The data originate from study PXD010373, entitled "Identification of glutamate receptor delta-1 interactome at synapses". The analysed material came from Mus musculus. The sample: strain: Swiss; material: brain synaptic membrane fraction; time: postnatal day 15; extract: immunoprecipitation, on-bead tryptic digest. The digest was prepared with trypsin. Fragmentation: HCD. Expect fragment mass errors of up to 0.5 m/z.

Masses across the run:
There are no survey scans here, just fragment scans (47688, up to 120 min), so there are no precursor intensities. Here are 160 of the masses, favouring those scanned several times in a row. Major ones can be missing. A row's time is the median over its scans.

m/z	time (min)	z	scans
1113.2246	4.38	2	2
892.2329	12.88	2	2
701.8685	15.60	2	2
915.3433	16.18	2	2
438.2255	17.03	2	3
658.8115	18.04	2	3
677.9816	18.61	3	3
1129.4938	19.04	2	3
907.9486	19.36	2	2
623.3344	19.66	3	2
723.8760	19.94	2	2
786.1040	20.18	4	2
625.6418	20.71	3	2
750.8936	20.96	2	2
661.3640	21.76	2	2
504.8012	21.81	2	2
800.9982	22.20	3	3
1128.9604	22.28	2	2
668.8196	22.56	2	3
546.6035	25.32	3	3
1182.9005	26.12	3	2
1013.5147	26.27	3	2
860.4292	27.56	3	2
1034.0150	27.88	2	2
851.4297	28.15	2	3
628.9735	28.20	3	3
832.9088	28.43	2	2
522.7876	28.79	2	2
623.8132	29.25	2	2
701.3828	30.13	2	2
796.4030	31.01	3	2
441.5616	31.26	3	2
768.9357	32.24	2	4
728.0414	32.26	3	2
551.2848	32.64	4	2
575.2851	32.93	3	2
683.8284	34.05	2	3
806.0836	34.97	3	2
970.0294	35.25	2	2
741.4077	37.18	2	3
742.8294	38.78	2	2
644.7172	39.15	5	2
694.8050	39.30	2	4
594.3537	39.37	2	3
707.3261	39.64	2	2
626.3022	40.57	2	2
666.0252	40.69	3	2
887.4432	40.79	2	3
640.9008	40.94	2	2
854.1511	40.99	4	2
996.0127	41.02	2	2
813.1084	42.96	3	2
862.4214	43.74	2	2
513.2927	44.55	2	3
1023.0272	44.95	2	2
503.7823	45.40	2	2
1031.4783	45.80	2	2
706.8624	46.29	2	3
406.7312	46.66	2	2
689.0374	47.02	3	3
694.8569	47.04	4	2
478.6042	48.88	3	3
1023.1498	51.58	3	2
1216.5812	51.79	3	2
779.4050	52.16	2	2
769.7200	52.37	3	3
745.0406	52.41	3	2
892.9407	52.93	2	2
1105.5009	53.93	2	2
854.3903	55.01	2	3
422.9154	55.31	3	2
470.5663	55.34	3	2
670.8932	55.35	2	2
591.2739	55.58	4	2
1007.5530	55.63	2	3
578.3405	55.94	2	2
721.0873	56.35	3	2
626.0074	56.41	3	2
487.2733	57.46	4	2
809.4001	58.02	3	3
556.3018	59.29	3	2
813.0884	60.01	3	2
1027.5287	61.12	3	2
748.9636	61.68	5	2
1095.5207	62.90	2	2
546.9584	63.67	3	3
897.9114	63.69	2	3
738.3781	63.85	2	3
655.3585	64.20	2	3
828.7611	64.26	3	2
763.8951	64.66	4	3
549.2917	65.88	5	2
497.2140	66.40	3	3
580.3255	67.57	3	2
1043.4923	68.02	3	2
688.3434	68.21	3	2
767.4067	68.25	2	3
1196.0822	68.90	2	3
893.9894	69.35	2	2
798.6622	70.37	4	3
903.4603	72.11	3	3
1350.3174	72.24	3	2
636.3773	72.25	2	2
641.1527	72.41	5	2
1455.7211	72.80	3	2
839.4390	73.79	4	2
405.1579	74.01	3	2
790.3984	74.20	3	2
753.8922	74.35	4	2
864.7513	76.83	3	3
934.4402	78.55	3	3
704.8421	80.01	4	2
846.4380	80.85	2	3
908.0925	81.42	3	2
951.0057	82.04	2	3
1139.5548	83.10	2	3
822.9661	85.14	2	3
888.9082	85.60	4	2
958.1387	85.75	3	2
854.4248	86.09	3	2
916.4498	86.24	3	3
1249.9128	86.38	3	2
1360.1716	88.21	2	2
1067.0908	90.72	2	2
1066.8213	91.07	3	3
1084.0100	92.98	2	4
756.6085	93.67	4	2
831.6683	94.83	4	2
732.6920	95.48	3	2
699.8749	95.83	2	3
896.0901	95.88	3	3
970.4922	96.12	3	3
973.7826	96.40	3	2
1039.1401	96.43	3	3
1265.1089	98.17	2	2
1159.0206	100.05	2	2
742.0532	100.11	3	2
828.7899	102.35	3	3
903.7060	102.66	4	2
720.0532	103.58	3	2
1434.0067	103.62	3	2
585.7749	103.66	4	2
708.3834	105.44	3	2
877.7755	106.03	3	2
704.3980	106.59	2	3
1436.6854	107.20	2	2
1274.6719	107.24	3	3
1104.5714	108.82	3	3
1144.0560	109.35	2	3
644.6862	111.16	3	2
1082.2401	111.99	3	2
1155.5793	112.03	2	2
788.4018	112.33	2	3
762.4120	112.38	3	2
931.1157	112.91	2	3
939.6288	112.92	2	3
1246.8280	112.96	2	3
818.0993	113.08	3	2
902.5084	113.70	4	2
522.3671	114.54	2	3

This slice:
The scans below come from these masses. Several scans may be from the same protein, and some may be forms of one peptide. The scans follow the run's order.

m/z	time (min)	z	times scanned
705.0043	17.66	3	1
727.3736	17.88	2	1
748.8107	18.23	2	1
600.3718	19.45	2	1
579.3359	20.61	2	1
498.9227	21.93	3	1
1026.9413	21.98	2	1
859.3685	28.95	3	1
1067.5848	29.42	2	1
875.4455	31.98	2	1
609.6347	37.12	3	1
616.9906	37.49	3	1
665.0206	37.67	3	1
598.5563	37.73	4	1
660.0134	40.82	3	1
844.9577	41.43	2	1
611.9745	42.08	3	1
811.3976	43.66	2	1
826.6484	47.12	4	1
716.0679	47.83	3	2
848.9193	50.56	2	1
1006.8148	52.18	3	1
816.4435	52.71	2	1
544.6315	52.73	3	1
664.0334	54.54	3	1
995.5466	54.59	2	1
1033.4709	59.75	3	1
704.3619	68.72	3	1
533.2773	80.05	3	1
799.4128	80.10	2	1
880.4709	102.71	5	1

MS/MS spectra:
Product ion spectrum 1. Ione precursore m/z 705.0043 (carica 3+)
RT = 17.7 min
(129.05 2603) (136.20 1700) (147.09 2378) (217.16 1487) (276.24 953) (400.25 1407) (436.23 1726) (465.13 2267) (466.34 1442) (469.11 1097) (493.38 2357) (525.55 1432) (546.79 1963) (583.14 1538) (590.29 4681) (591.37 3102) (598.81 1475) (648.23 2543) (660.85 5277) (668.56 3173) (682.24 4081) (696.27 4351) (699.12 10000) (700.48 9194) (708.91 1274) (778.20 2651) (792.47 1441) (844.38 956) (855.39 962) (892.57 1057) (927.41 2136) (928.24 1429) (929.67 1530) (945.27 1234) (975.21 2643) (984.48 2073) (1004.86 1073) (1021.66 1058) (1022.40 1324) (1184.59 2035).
Peaks accounted for: y1+ 147.09; y7+ 792.47; y8+ 929.67; y8++ 465.13; y9++ 546.79; y11++ 668.56; b6+ 778.20; b8+ 1021.66; b9+ 1184.59; b15++ 927.41; b16-H2O++ 975.21; a1+ or y1-H2O+ 129.05; b11-H2O++ or b11-NH3++ 696.27; parent-H2O+++ 699.12; immonium Y 136.20
ID: RQQYSDQDYHSSTEKLK (probable, 90%)

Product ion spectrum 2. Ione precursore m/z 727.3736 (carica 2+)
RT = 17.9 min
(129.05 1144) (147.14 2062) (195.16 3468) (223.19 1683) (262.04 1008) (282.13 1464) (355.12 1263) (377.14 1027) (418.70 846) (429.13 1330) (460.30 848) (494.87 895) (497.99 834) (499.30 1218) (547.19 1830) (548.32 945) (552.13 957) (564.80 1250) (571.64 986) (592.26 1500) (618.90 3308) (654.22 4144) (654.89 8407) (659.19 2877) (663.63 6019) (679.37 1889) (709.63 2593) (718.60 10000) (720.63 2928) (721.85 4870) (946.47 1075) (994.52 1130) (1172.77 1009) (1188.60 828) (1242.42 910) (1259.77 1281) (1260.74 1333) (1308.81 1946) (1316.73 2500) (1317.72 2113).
Peaks accounted for: y1+ 147.14; y2+ 262.04; y4+ 460.30; y5+ 547.19; y8+ 946.47; y10+ 1172.77; y11+ 1259.77; y12+ 1316.73; b2+ 195.16; b3+ 282.13; b9+ 994.52; b9++ 497.99; b12++ 654.22; y1-H2O+ 129.05; b4-H2O+ 377.14; y12++ or y6-NH3+ 659.19; parent-H2O++ 718.60; y12+ 13C 1317.72
ID: HGSILNRESPTDK (confident, 99%)

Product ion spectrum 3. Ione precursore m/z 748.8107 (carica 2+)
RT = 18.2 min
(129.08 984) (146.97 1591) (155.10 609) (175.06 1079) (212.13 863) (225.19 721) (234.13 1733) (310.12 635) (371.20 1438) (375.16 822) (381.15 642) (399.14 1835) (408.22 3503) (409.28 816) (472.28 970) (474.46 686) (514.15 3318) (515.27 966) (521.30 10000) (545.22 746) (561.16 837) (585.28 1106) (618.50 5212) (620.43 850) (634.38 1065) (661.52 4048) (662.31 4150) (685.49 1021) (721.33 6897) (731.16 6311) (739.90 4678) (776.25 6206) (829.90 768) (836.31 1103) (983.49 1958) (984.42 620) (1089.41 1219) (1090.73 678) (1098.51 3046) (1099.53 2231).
Peaks accounted for: y4+ 408.22; y7+ 721.33; y8+ 836.31; y9+ 983.49; y10+ 1098.51; y11++ 618.50; b2+ 175.06; b4+ 399.14; b5+ 514.15; b7+ 776.25; b10+ 1089.41; b10++ 545.22; y1-H2O+ 129.08; b4-H2O+ 381.15; a4+ 371.20; y1+ or a2+ 146.97; y2+ or a3+ 234.13; parent-H2O++ 739.90; y4+ 13C 409.28; b5+ 13C 515.27; y9+ 13C 984.42; y10+ 13C 1099.53
ID: SSSHDFDPTDSSSK (confident, 99%)

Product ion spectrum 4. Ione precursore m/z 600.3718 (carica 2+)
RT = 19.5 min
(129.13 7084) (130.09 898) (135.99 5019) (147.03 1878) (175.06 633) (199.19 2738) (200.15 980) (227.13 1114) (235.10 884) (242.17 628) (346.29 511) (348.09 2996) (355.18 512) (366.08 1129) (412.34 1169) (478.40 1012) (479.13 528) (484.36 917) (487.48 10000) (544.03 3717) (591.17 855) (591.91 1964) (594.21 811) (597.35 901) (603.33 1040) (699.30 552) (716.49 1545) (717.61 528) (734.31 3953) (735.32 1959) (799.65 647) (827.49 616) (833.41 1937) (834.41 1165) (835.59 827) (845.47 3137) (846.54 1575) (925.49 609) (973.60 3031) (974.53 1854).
Peaks accounted for: y1+ 147.03; y3+ 346.29; y5+ 603.33; y6+ 716.49; y7+ 845.47; y8+ 973.60; y8++ 487.48; y9++ 544.03; b2+ 227.13; b3+ 355.18; b4+ 484.36; b5+ 597.35; b8+ 925.49; y1-H2O+ 129.13; y6-NH3+ 699.30; y7-H2O+ 827.49; y8-H2O++ 478.40; a2+ 199.19; parent-H2O++ 591.17; y6+ 13C 717.61; y7+ 13C 846.54; y8+ 13C 974.53
ID: LLKEIQEAKK (confident, 99%)

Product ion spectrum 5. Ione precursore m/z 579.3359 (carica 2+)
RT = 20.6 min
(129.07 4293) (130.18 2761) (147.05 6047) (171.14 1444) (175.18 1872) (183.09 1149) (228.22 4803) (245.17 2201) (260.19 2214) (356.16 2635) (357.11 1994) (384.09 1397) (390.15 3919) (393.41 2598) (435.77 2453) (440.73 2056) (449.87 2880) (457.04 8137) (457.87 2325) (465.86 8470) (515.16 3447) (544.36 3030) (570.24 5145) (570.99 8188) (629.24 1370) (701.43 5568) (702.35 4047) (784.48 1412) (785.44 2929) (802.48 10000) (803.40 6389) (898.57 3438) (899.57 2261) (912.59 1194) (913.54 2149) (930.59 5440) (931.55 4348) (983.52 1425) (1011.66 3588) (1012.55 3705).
Peaks accounted for: y1+ 147.05; y2+ 260.19; y6+ 701.43; y7+ 802.48; y8+ 930.59; y8++ 465.86; y9++ 515.16; b2+ 129.07; b3+ 228.22; b4+ 356.16; b7+ 629.24; b8+ 785.44; b9+ 898.57; b9++ 449.87; b10+ 1011.66; y7-H2O+ 784.48; y8-H2O+ 912.59; y8-NH3+ 913.54; a10+ 983.52; b5+ or y8-H2O++ 457.04; parent-H2O++ 570.24; y7+ 13C 803.40; b9+ 13C 899.57
ID: AGVQTGDRIIK (confident, 99%)

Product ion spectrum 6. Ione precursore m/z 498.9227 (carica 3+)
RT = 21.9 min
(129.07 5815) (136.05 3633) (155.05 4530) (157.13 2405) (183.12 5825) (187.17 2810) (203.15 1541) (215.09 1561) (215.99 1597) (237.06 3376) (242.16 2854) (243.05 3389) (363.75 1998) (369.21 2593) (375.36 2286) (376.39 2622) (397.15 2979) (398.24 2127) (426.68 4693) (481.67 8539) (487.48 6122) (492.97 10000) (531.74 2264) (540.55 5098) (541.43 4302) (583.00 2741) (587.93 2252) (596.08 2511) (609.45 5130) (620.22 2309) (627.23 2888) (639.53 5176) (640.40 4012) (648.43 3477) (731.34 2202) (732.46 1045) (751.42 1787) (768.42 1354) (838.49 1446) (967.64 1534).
Peaks accounted for: y3+ 397.15; y6+ 751.42; y6++ 376.39; y7+ 838.49; y8+ 967.64; y11++ 620.22; y12++ 648.43; y2-H2O+ 242.16; y9-H2O++ 531.74; b2-NH3+ 183.12; b8-H2O++ 363.75; b12-H2O++ 609.45; parent-H2O+++ 492.97
ID: QAGGTIESPKEHQL (confident, 99%)

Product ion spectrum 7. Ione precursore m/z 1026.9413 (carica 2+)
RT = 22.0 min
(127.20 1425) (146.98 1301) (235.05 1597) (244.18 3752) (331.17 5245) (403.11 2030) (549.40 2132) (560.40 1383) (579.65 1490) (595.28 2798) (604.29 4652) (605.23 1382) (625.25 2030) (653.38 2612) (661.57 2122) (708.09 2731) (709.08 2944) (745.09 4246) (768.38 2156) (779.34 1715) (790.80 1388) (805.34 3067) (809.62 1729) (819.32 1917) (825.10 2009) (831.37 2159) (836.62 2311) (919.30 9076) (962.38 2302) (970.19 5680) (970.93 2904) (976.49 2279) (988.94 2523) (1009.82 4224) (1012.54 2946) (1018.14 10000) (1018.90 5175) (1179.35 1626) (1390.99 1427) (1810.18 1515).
Peaks accounted for: y1+ 146.98; y2+ 244.18; y3+ 331.17; y6+ 604.29; y18++ 919.30; y19++ 976.49; b3+ 403.11; a5+ 549.40; parent-H2O++ 1018.14; y6+ 13C 605.23
ID: TDWSSGDASRPSSDSADSPK (probable, 90%)

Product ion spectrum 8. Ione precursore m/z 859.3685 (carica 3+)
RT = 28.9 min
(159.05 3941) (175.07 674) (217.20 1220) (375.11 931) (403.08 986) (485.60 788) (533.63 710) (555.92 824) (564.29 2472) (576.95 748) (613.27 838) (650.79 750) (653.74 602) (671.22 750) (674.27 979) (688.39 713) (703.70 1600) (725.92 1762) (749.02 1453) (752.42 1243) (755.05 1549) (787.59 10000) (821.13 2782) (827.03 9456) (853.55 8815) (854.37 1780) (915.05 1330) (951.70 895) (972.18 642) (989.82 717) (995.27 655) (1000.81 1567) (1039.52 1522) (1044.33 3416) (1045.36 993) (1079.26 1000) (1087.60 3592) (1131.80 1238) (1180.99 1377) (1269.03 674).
Peaks accounted for: y1+ 175.07; y8++ 485.60; y10++ 564.29; y18++ 972.18; y19++ 1000.81; y20++ 1044.33; y21++ 1087.60; y22++ 1180.99; y22+++ 787.59; b2+ 217.20; b3+ 403.08; b5+ 576.95; y19-H3PO4++ 951.70; y20-H3PO4++ 995.27; y22-H3PO4++ 1131.80; y3+ or a3+ 375.11; b7+ or y14-NH3++ 749.02; parent-H3PO4+++ 827.03; parent-H2O+++ 853.55; immonium W 159.05
ID: TDWSSGDASRPSSDSADS[+79.9663]PKSSLR (possible, 45%); alternatively TDWSSGDASRPSSDSADSPKS[+79.9663]SLR (unlikely, 20%); alternatively TDWSSGDASRPSSDSADSPKSS[+79.9663]LR (unlikely, 15%)

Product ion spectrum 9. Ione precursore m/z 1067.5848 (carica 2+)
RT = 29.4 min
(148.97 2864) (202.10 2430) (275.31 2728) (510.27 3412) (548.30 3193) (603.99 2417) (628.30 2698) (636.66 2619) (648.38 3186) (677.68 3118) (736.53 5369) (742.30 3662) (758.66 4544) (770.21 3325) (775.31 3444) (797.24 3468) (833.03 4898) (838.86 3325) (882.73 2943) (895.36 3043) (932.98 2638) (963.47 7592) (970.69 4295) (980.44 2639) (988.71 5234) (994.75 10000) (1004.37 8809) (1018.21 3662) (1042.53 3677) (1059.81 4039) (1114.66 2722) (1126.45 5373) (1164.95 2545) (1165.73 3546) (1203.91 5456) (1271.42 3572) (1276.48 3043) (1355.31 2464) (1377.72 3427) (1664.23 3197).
Peaks accounted for: y2+ 275.31; y7+ 758.66; y9+ 970.69; y15+ 1664.23; y18++ 988.71; b11+ 1164.95; b19++ 994.75
ID: SASPQPAFHLKPDTPVSVKK (probable, 90%)

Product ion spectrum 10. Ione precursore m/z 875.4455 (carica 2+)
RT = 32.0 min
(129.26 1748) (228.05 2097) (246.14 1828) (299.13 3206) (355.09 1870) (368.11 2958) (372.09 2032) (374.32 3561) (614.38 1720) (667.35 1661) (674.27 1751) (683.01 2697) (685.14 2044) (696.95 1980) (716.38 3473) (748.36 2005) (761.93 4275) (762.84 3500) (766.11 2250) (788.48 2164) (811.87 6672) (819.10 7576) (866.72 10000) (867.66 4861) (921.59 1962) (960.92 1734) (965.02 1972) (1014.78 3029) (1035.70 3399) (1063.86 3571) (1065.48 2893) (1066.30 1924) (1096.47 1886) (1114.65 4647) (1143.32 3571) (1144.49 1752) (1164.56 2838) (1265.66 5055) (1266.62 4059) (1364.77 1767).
Peaks accounted for: y3+ 374.32; y8+ 921.59; y9+ 1035.70; y10+ 1164.56; y11+ 1265.66; y12+ 1364.77; y12++ 683.01; y14++ 761.93; y15++ 819.10; b2+ 228.05; b4-H2O+ 368.11; parent-H2O++ 866.72; y11+ 13C 1266.62
ID: INGTVTENMSLTDARK (confident, 99%)

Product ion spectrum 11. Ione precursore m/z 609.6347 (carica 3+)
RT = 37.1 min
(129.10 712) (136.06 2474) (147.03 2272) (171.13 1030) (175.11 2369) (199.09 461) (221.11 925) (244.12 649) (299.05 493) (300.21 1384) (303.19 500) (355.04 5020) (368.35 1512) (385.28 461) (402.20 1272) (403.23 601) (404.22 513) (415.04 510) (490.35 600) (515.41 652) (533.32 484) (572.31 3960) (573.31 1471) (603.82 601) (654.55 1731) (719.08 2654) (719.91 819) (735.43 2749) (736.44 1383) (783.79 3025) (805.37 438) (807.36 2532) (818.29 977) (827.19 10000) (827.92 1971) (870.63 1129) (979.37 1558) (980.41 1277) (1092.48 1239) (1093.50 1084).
Peaks accounted for: y2+ 303.19; y3+ 402.20; y4+ 515.41; y5+ 572.31; y6+ 735.43; y6++ 368.35; y11++ 654.55; y12++ 719.08; y13++ 783.79; y15++ 870.63; b9+ 979.37; b9++ 490.35; b10+ 1092.48; y3-NH3+ 385.28; b3-H2O+ 244.12; a2+ 147.03; y1+ or b2+ 175.11; y14++ or b15++ 827.19; parent-H2O+++ 603.82; immonium Y 136.06; y5+ 13C 573.31; y6+ 13C 736.44; b10+ 13C 1093.50
ID: SSSEESRSEIYGLVQR (confident, 99%)

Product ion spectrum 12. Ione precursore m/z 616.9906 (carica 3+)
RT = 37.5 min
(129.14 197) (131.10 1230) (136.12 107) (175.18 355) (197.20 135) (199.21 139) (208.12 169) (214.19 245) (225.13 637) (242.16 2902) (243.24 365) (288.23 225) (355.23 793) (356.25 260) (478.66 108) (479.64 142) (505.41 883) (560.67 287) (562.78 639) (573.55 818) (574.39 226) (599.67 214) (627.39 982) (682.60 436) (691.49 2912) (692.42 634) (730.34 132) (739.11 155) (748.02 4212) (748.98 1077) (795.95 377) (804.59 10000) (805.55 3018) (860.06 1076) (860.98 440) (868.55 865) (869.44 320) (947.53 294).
Peaks accounted for: y1+ 175.18; y8++ 505.41; y9++ 562.78; y10++ 627.39; y11++ 691.49; y12++ 748.02; y13++ 804.59; y14++ 868.55; b2+ 242.16; b3+ 355.23; y14-H2O+++ 573.55; b2-NH3+ 225.13; a2+ 214.19; immonium Y 136.12; b3+ 13C 356.25
ID: LQLLQEDYNRTATQR (confident, 99%)

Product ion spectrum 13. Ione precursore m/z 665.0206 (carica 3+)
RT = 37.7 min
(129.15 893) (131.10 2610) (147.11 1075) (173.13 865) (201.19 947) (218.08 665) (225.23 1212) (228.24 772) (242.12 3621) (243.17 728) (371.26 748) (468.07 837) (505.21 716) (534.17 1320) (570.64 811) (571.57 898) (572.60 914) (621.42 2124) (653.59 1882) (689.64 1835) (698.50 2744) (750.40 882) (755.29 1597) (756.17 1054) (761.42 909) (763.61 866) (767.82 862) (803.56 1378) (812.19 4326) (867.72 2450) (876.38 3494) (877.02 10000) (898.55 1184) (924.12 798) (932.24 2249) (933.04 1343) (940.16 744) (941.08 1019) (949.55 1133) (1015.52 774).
Peaks accounted for: y1+ 147.11; y2+ 218.08; y7+ 761.42; y8+ 898.55; y10++ 570.64; y12++ 698.50; y13++ 755.29; y14++ 812.19; y15++ 876.38; b2+ 242.12; b3+ 371.26; b13++ 767.82; b16++ 924.12; y1-H2O+ 129.15; y2-NH3+ 201.19; b2-NH3+ 225.23; b8-H2O+ 949.55
ID: LQENLQQLQHSTNQLAK (confident, 99%)

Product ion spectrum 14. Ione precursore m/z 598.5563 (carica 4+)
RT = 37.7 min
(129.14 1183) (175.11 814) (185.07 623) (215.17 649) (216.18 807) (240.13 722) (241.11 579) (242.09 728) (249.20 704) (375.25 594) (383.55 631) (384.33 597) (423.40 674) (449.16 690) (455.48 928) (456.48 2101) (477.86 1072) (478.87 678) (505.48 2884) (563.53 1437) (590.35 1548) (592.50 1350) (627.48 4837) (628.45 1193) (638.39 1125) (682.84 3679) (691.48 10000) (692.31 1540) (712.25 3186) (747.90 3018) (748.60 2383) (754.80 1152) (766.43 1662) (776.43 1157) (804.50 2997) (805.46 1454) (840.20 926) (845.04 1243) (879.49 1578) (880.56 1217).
Compared with scan 12, the neutral mass is about 542.25 Da heavier. Shared peaks include scan 12's y1+, y8++, y10++, y11++, y12++ and y13++.
Peaks accounted for: y1+ 175.11; y8++ 505.48; y10++ 627.48; y11++ 691.48; y12++ 747.90; y13++ 804.50; y17+++ 712.25; y18+++ 754.80; b7++ 449.16; b2-H2O+ 240.13; b5-H2O+ 638.39; b6-H2O+ 766.43; b7-H2O+ 879.49
ID: EQERLQLLQEDYNRTATQR (confident, 99%)

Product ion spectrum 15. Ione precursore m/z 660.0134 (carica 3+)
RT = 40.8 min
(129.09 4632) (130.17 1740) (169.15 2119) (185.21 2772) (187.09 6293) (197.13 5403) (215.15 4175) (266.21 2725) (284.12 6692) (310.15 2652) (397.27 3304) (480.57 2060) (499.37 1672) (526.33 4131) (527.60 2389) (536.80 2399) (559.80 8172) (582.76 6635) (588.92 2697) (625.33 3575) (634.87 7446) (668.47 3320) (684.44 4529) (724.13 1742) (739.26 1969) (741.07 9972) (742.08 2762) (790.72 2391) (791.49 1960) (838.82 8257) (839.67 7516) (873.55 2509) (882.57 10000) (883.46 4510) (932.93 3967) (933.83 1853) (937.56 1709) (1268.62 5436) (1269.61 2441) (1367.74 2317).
Peaks accounted for: y4+ 526.33; y5+ 625.33; y11+ 1268.62; y11++ 634.87; y12+ 1367.74; y12++ 684.44; y13++ 741.07; y14++ 790.72; y14+++ 527.60; y15++ 838.82; y15+++ 559.80; y16++ 882.57; y16+++ 588.92; y17++ 932.93; b2+ 215.15; y1-H2O+ 129.09; y16-H2O++ 873.55; b2-H2O+ 197.13; b13-H2O++ 668.47; a2+ 187.09; y11+ 13C 1269.61
ID: ITSPVLVGEENN[+0.9840]VVHNQK (likely, 80%); alternatively ITSPVLVGEEN[+0.9840]NVVHNQK (unlikely, 15%)

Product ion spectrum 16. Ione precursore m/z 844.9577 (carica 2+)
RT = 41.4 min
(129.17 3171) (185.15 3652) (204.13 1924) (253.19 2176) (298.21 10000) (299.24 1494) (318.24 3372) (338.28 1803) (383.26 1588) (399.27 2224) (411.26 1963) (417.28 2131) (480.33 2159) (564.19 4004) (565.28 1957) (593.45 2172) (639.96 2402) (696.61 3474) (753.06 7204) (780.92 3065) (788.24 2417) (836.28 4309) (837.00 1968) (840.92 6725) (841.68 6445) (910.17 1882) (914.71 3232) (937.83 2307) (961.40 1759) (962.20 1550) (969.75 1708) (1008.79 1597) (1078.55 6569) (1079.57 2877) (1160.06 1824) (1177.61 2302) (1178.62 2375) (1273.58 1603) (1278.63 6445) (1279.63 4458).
Peaks accounted for: y2+ 204.13; y3+ 318.24; y4+ 417.28; y10+ 1078.55; y11+ 1177.61; y12+ 1278.63; y12++ 639.96; y13++ 696.61; y14++ 753.06; b2+ 185.15; b3+ 298.21; b4+ 411.26; y1-H2O+ 129.17; y4-H2O+ 399.27; b6-H2O+ 593.45; a4+ 383.26; parent-H2O++ 836.28; y10+ 13C 1079.57; y12+ 13C 1279.63
ID: IALITVSDKDTDVNGK (confident, 99%)

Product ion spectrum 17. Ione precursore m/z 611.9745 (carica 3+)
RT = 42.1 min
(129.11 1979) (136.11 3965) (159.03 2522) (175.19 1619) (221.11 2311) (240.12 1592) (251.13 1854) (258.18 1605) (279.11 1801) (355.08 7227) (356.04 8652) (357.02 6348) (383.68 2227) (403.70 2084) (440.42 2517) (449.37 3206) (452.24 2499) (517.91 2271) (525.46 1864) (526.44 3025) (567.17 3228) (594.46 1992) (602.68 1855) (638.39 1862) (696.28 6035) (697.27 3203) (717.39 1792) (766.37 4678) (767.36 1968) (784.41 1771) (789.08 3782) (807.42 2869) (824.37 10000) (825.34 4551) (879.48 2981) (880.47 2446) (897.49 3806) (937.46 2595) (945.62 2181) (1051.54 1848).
Peaks accounted for: y1+ 175.19; y3+ 452.24; y4+ 567.17; y5+ 696.28; y6+ 824.37; y7+ 937.46; y12++ 789.08; b2+ 258.18; b6+ 784.41; b7+ 897.49; b7++ 449.37; y6-NH3+ 807.42; b2-H2O+ 240.12; b6-H2O+ 766.37; b7-H2O+ 879.48; b7-H2O++ 440.42; immonium Y 136.11; y5+ 13C 697.27; y6+ 13C 825.34
ID: EQERLQLLQEDYNR (confident, 99%)

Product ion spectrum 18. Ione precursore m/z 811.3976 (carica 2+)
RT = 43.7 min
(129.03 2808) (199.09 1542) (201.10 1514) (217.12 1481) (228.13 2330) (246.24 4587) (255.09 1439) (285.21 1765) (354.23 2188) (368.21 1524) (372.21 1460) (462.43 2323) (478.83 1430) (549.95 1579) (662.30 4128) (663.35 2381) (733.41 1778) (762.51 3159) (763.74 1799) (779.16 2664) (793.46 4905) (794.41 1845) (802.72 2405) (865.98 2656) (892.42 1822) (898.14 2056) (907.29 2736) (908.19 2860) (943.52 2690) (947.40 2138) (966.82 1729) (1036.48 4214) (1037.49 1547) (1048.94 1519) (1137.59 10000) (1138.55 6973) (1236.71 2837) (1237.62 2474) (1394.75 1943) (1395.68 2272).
Relative to scan 10, this peptide measures about 128.10 Da lighter. The peaks in common include scan 10's b2+. Moved by the same mass: that scan's y3+ to 246.24 (y2+ here), y8+ to 793.46 (y7+ here), y9+ to 907.29 (y8+ here), y10+ to 1036.48 (y9+ here), y11+ to 1137.59 (y10+ here).
Peaks accounted for: y2+ 246.24; y4+ 462.43; y6+ 662.30; y7+ 793.46; y8+ 907.29; y9+ 1036.48; y10+ 1137.59; y11+ 1236.71; y13+ 1394.75; b2+ 228.13; b3+ 285.21; b4-H2O+ 368.21; b9-NH3+ 943.52; parent-H2O++ 802.72; y7+ 13C 794.41; y9+ 13C 1037.49; y10+ 13C 1138.55; y11+ 13C 1237.62
ID: INGTVTENMSLTDAR (confident, 99%)

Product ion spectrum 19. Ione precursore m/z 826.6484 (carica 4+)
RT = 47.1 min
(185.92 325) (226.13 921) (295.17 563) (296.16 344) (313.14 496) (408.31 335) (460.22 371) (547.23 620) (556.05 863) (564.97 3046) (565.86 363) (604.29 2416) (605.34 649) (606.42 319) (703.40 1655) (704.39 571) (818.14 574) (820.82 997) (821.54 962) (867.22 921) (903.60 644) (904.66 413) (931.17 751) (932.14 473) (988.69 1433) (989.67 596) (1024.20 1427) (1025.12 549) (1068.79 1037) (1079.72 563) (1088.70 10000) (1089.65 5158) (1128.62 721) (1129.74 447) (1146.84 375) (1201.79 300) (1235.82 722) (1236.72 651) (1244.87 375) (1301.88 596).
Peaks accounted for: y4+ 460.22; y5+ 547.23; y6+ 604.29; y7+ 703.40; y9+ 903.60; y11+ 1128.62; y11++ 564.97; b15++ 867.22; b16++ 931.17; b17++ 988.69; b18++ 1024.20; b19++ 1088.70; b22++ 1244.87; y11-H2O++ 556.05; y6+ 13C 605.34; y7+ 13C 704.39; y9+ 13C 904.66; y11+ 13C 1129.74
ID: ERSYLEEAPERSEGVQDAEPQSLVGSPSTR (probable, 90%)

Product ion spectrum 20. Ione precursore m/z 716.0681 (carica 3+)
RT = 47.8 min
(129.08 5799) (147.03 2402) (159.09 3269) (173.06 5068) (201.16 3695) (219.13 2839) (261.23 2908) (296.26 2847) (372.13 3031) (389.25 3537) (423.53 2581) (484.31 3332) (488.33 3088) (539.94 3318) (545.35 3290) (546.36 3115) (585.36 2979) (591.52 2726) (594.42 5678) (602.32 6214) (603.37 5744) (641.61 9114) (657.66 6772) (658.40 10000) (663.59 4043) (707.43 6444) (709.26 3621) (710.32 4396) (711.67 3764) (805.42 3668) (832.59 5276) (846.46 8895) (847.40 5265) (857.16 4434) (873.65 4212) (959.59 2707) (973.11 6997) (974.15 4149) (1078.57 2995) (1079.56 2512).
Peaks accounted for: y4+ 545.35; y7+ 846.46; y8+ 959.59; y12++ 707.43; y14++ 805.42; y17+++ 663.59; b2+ 159.09; b3+ 296.26; b8+ 832.59; b11++ 594.42; b11-H2O++ 585.36; parent-H2O+++ 710.32; y7+ 13C 847.40
ID: SAHLKVPVPEEISVDLEKR (probable, 90%)

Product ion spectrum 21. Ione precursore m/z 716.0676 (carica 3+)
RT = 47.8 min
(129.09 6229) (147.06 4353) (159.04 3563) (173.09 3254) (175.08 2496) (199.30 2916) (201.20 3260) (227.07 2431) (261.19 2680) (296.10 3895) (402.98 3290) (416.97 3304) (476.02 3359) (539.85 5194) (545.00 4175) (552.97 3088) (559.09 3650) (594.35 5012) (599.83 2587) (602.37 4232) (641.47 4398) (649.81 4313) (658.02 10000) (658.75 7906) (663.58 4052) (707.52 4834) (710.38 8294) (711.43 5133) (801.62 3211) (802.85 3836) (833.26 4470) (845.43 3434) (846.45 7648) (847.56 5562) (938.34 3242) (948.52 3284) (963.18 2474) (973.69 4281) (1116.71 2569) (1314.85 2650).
Same precursor as scan 20 and at about the same time. Recurring here: that scan's b2+, b3+, b11++, y7+, y12++ and y17+++.
Peaks accounted for: y1+ 175.08; y7+ 846.45; y9++ 545.00; y11+ 1314.85; y11++ 658.02; y12++ 707.52; y17+++ 663.58; b2+ 159.04; b3+ 296.10; b8++ 416.97; b11++ 594.35; b15++ 801.62; parent-H2O+++ 710.38
ID: SAHLKVPVPEEISVDLEKR (probable, 90%)

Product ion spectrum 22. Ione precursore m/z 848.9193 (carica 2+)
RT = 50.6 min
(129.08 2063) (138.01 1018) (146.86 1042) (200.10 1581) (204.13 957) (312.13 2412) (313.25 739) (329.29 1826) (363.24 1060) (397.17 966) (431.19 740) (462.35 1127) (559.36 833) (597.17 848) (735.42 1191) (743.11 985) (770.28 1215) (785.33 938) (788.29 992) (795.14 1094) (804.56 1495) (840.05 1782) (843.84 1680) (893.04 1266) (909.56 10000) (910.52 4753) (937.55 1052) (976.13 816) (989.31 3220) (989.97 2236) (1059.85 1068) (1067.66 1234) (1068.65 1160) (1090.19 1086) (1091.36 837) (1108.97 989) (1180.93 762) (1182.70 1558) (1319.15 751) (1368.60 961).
Peaks accounted for: y3+ 363.24; y4+ 462.35; y9+ 909.56; y11+ 1067.66; y12+ 1182.70; b2+ 200.10; b3+ 329.29; b7+ 788.29; y15-H2O++ 804.56; b3-NH3+ 312.13; b7-H2O+ 770.28; parent-H2O++ 840.05; y9+ 13C 910.52
ID: AQEWDGTPGPPVVTSR (probable, 90%)

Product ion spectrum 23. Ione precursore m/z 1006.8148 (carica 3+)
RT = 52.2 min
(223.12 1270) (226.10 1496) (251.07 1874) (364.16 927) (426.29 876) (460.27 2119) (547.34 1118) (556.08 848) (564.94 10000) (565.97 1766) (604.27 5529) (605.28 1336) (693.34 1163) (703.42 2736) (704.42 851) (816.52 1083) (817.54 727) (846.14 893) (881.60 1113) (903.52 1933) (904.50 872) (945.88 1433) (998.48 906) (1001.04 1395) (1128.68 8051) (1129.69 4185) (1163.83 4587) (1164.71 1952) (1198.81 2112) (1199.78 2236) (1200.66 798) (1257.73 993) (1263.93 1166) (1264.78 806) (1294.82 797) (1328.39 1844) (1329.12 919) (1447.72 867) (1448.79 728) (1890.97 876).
Compared with scan 19, the neutral mass is about 285.14 Da lighter. Recurring here: scan 19's y4+, y5+, y6+, y7+, y9+, y11+ and y11++. Shifted by that mass, divided by the ion's charge: that scan's b17++ to 846.14 (b15++ here), b18++ to 881.60 (b16++ here), b19++ to 945.88 (b17++ here).
Peaks accounted for: y4+ 460.27; y5+ 547.34; y6+ 604.27; y7+ 703.42; y8+ 816.52; y9+ 903.52; y11+ 1128.68; y11++ 564.94; y12+ 1257.73; y22++ 1163.83; y24++ 1263.93; y25++ 1328.39; b2+ 251.07; b3+ 364.16; b6+ 693.34; b13+ 1447.72; b15++ 846.14; b16++ 881.60; b17+ 1890.97; b17++ 945.88; b25++ 1329.12; a2+ 223.12; parent-H2O+++ 1001.04; y6+ 13C 605.28; y7+ 13C 704.42; y8+ 13C 817.54; y9+ 13C 904.50; y11+ 13C 1129.69; b13+ 13C 1448.79
ID: SYLEEAPERSEGVQDAEPQSLVGSPSTR (confident, 99%)

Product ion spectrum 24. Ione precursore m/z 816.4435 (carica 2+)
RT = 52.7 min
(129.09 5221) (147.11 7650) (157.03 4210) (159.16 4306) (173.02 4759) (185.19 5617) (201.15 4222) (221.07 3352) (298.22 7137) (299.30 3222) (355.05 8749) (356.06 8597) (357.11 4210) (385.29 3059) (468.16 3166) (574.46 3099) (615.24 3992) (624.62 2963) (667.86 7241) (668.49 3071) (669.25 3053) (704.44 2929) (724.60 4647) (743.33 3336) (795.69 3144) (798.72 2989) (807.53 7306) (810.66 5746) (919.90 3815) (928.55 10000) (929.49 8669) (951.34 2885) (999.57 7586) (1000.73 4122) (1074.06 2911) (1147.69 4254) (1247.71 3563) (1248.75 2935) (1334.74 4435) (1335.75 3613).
Peaks accounted for: y1+ 147.11; y7+ 928.55; y8+ 999.57; y10+ 1247.71; y10++ 624.62; y11+ 1334.74; y11++ 667.86; y12++ 724.60; b2+ 185.19; b3+ 298.22; b4+ 385.29; b7+ 704.44; y1-H2O+ 129.09; a2+ 157.03; parent-H2O++ 807.53; immonium W 159.16; y8+ 13C 1000.73; y10+ 13C 1248.75; y11+ 13C 1335.75
ID: SPLSTFAPQKEWIK (confident, 98%)

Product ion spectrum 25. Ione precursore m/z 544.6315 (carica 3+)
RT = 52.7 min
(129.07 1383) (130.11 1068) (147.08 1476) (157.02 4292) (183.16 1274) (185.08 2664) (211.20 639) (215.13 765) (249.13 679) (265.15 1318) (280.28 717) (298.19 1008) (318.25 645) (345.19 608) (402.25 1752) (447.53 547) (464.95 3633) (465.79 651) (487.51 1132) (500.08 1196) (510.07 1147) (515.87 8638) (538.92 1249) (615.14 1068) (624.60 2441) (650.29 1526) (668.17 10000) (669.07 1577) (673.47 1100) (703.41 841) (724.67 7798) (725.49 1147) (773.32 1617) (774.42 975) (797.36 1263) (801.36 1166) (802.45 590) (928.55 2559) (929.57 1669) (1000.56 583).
Same neutral mass as scan 24, in a different charge state and at about the same time. The peaks in common include that scan's b2+, b3+, y1+, y7+, y10++, y11++ and y12++.
Peaks accounted for: y1+ 147.08; y5+ 703.41; y7+ 928.55; y7++ 464.95; y8++ 500.08; y10++ 624.60; y11++ 668.17; y12++ 724.67; y13+++ 515.87; b2+ 185.08; b3+ 298.19; b8+ 801.36; y1-H2O+ 129.07; b3-H2O+ 280.28; a2+ 157.02; parent-H2O+++ 538.92; b8+ 13C 802.45; y7+ 13C 929.57
ID: SPLSTFAPQKEWIK (confident, 99%)

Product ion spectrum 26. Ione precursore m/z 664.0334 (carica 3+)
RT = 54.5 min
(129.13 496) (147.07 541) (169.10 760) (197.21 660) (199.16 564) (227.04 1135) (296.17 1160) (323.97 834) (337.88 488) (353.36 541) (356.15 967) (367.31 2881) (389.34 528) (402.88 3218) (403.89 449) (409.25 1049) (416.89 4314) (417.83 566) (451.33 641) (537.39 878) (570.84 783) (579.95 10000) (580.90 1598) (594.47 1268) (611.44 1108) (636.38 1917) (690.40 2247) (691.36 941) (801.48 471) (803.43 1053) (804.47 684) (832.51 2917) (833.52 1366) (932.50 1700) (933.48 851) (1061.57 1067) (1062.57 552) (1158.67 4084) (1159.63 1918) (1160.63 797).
Compared with scan 21, this peptide measures about 156.10 Da lighter. The peaks in common include scan 21's b3+, b8++, b11++ and b15++. Shifted by that mass, divided by the ion's charge: that scan's y7+ to 690.40 (y6+ here), y11+ to 1158.67 (y10+ here), y11++ to 579.95 (y10++ here), y17+++ to 611.44 (y16+++ here).
Peaks accounted for: y1+ 147.07; y3+ 389.34; y6+ 690.40; y7+ 803.43; y8+ 932.50; y9+ 1061.57; y10+ 1158.67; y10++ 579.95; y16+++ 611.44; b3+ 296.17; b4+ 409.25; b5+ 537.39; b6+ 636.38; b7++ 367.31; b8+ 832.51; b8++ 416.89; b11++ 594.47; b15++ 801.48; y1-H2O+ 129.13; y10-H2O++ 570.84; y6+ 13C 691.36; y7+ 13C 804.47; b8+ 13C 833.52; y8+ 13C 933.48; y9+ 13C 1062.57; y10+ 13C 1159.63
ID: SAHLKVPVPEEISVDLEK (confident, 99%)

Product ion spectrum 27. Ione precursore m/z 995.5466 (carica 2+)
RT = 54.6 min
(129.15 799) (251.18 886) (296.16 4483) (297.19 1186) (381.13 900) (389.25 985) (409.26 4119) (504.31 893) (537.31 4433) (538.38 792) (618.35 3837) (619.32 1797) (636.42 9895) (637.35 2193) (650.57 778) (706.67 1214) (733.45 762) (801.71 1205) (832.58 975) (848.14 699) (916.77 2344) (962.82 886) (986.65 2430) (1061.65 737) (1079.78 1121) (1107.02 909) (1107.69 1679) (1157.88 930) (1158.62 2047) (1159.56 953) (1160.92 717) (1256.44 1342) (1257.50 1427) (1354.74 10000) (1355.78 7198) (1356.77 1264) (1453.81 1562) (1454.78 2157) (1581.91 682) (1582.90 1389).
Same neutral mass as scan 26, at another charge and at about the same time. The peaks in common include that scan's b4+, b5+, b6+, b8+, b15++, y3+, y9+ and y10+.
Peaks accounted for: y3+ 389.25; y4+ 504.31; y9+ 1061.65; y10+ 1158.62; y11+ 1257.50; y12+ 1354.74; y13+ 1453.81; y14+ 1581.91; y15++ 848.14; y16++ 916.77; b3+ 296.16; b4+ 409.26; b5+ 537.31; b6+ 636.42; b7+ 733.45; b8+ 832.58; b15++ 801.71; y1-H2O+ 129.15; b6-H2O+ 618.35; a4+ 381.13; parent-H2O++ 986.65; b5+ 13C 538.38; b6+ 13C 637.35; y10+ 13C 1159.56; y12+ 13C 1355.78
ID: SAHLKVPVPEEISVDLEK (confident, 99%)

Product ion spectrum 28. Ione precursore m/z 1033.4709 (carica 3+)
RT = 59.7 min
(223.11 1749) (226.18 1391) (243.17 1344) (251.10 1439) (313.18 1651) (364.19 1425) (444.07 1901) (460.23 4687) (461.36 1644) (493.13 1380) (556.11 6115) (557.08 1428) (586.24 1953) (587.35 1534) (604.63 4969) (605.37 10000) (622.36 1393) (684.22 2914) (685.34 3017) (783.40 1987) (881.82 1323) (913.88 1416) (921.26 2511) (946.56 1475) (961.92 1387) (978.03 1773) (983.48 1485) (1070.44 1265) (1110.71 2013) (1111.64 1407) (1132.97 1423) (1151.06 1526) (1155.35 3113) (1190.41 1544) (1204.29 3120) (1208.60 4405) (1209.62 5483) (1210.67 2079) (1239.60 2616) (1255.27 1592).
Relative to scan 23, the neutral mass is about 79.97 Da heavier. Recurring here: that scan's b2+, b3+, b16++ and y4+. Moved by the same mass: scan 23's y6+ to 684.22, y7+ to 783.40, y9+ to 983.48, y11+ to 1208.60.
Peaks accounted for: y4+ 460.23; y6+ 684.22; y7+ 783.40; y9+ 983.48; y11+ 1208.60; y21++ 1155.35; b2+ 251.10; b3+ 364.19; b4+ 493.13; b5+ 622.36; b16++ 881.82; y6-H3PO4+ 586.24; y7-H3PO4+ 685.34; y11-H3PO4+ 1110.71; a2+ 223.11; y11-H3PO4++ or y10++ 556.11; y23-H3PO4++ or y11-H2O+ 1190.41; y4+ 13C 461.36
ID: SYLEEAPERSEGVQDAEPQSLVGS[+79.9663]PSTR (probable, 85%)

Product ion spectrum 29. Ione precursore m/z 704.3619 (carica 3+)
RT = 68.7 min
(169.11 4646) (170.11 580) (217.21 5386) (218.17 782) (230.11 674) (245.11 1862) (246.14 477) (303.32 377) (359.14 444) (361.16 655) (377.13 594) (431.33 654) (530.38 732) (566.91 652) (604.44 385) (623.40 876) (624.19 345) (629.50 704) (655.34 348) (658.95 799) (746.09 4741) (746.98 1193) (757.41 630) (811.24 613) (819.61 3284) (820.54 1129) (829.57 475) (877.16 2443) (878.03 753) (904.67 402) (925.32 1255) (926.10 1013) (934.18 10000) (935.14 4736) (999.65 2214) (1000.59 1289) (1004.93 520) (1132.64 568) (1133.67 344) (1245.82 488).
Peaks accounted for: y2+ 303.32; y3+ 431.33; y4+ 530.38; y5+ 629.50; y6+ 757.41; y7+ 904.67; y9+ 1132.64; y9++ 566.91; y10+ 1245.82; y11++ 658.95; y13++ 746.09; y14++ 819.61; y15++ 877.16; y16++ 934.18; y17++ 999.65; b2+ 245.11; b3+ 359.14; a2+ 217.21; y10++ or y16+++ 623.40; y16-H2O++ or y16-NH3++ 925.32; y9+ 13C 1133.67
ID: LMNDFSSALNNFQVVQRK (confident, 99%)

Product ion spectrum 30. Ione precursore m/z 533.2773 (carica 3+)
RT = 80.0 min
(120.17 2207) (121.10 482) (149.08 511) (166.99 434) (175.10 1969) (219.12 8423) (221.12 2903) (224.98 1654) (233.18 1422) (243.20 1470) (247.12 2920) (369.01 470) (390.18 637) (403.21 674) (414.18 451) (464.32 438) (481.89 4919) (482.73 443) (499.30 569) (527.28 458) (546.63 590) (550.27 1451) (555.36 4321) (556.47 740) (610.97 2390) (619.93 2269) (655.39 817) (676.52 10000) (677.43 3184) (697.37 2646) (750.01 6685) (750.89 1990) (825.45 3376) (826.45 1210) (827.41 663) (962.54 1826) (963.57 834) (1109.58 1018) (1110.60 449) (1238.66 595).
Peaks accounted for: y1+ 175.10; y3+ 403.21; y4+ 550.27; y5+ 697.37; y6+ 825.45; y7+ 962.54; y7++ 481.89; y8+ 1109.58; y8++ 555.36; y9+ 1238.66; y9++ 619.93; y10++ 676.52; y11++ 750.01; b2+ 247.12; y9-H2O++ 610.97; a2+ 219.12; parent-H2O+++ 527.28; immonium F 120.17; y6+ 13C 826.45; y7+ 13C 963.57; y8+ 13C 1110.60
ID: VFLEFHQFFLDR (confident, 99%)

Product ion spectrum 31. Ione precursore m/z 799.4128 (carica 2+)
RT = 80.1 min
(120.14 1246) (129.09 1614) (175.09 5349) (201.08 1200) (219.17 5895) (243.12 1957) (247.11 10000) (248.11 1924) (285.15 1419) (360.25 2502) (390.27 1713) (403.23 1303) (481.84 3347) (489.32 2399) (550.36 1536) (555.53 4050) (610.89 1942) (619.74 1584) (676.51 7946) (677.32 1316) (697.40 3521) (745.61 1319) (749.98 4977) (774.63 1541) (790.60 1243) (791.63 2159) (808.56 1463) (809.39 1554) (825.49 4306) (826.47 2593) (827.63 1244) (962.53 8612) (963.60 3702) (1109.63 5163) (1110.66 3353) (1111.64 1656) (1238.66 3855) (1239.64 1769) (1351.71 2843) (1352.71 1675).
The same neutral mass as scan 30, in a different charge state and at about the same time. Shared peaks include scan 30's y7+, y7++, y8+, y8++, y9+, y9++, y10++ and y11++.
Peaks accounted for: y1+ 175.09; y3+ 403.23; y4+ 550.36; y5+ 697.40; y6+ 825.49; y7+ 962.53; y7++ 481.84; y8+ 1109.63; y8++ 555.53; y9+ 1238.66; y9++ 619.74; y10+ 1351.71; y10++ 676.51; y11++ 749.98; b2+ 247.11; b3+ 360.25; b4+ 489.32; y9-H2O++ 610.89; a2+ 219.17; parent-H2O++ 790.60; immonium F 120.14; y6+ 13C 826.47; y7+ 13C 963.60; y8+ 13C 1110.66; y9+ 13C 1239.64; y10+ 13C 1352.71
ID: VFLEFHQFFLDR (confident, 99%)

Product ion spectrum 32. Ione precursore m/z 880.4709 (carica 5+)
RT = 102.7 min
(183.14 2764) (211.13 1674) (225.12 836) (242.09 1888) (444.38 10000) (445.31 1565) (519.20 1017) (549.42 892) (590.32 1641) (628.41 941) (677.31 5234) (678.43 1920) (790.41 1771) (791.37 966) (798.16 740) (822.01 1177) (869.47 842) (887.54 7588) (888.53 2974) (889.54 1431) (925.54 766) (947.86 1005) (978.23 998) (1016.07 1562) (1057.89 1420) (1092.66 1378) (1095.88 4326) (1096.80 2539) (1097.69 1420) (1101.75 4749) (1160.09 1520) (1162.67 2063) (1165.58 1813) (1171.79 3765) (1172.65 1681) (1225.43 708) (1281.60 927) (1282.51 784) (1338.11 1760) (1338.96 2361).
Peaks accounted for: y4+ 519.20; y5+ 590.32; y6+ 677.31; y7+ 790.41; y8+ 887.54; y8++ 444.38; y10++ 549.42; b2+ 242.09; b20++ 1160.09; b22++ 1281.60; b23++ 1338.11; b25+++ 978.23; b31+++ 1171.79; b2-NH3+ 225.12; y8-H2O+ or y24-H2O+++ 869.47; b29+++ or y30+++ 1101.75; y6+ 13C 678.43; y7+ 13C 791.37
ID: LQENLQQLQHSTNQLAKETNELLKELGSLPLPLSASEQR (probable, 90%)

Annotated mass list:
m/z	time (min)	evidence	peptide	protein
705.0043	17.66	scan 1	RQQYSDQDYHSSTEKLK	Tjp2
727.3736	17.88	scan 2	HGSILNRESPTDK	Arhgef12
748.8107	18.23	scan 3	SSSHDFDPTDSSSK	Arhgef12
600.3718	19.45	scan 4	LLKEIQEAKK	Arhgef12
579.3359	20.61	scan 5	AGVQTGDRIIK	Arhgef12
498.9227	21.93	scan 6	QAGGTIESPKEHQL	Pcdh9
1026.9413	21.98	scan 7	TDWSSGDASRPSSDSADSPK	Arhgef12
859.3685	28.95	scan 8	TDWSSGDASRPSSDSADS[+79.9663]PKSSLR (site uncertain)	Arhgef12
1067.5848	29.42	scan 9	SASPQPAFHLKPDTPVSVKK	Pcdh9
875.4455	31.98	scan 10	INGTVTENMSLTDARK	Tjp2
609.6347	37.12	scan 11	SSSEESRSEIYGLVQR	Arhgef12
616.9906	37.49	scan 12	LQLLQEDYNRTATQR	Arhgef12
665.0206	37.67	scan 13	LQENLQQLQHSTNQLAK	Stx12
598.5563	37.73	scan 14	EQERLQLLQEDYNRTATQR	Arhgef12
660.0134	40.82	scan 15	ITSPVLVGEENN[+0.9840]VVHNQK (site uncertain)	Arhgef12
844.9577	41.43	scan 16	IALITVSDKDTDVNGK	Pcdh9
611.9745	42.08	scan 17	EQERLQLLQEDYNR	Arhgef12
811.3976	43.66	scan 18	INGTVTENMSLTDAR	Tjp2
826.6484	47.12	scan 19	ERSYLEEAPERSEGVQDAEPQSLVGSPSTR	Arhgef12
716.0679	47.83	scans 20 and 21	SAHLKVPVPEEISVDLEKR	Arhgef12
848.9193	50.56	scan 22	AQEWDGTPGPPVVTSR	Nyap2
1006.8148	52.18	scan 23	SYLEEAPERSEGVQDAEPQSLVGSPSTR	Arhgef12
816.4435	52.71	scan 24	SPLSTFAPQKEWIK	Pcdh9
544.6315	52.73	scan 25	SPLSTFAPQKEWIK	Pcdh9
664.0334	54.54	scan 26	SAHLKVPVPEEISVDLEK	Arhgef12
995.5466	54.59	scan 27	SAHLKVPVPEEISVDLEK	Arhgef12
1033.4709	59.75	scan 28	SYLEEAPERSEGVQDAEPQSLVGS[+79.9663]PSTR	Arhgef12
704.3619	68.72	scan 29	LMNDFSSALNNFQVVQRK	Stx12
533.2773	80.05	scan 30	VFLEFHQFFLDR	Arhgef12
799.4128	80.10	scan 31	VFLEFHQFFLDR	Arhgef12
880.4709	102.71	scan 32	LQENLQQLQHSTNQLAKETNELLKELGSLPLPLSASEQR	Stx12

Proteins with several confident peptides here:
- Scans 1, 10 and 18: 3 peptides of Tight junction protein 2 (Tjp2, Q9Z0U1). These scans cover residues 333-348 and 400-416 of its 1167 residues.
- Scans 2, 3, 4, 5, 7, 8, 11, 12, 14, 15, 17, 19, 20, 21, 23, 26, 27, 28, 30 and 31: 16 peptides of Rho guanine nucleotide exchange factor 12 (Arhgef12, Q8R4H2). These scans cover residues 20-32, 39-52, 56-71, 106-116, 188-205, 216-244, 292-345 and 421-451 of its 1543 residues.
- Scans 6, 9, 16, 24 and 25: 4 peptides of Protocadherin 9 (Pcdh9, F8VPK8). These scans cover residues 383-398, 941-960, 1156-1169 and 1224-1237 of its 1237 residues.
- Scans 13, 29 and 32: 3 peptides of Syntaxin-12 (Stx12, Q9ER00). These scans cover residues 59-97 and 106-123 of its 274 residues.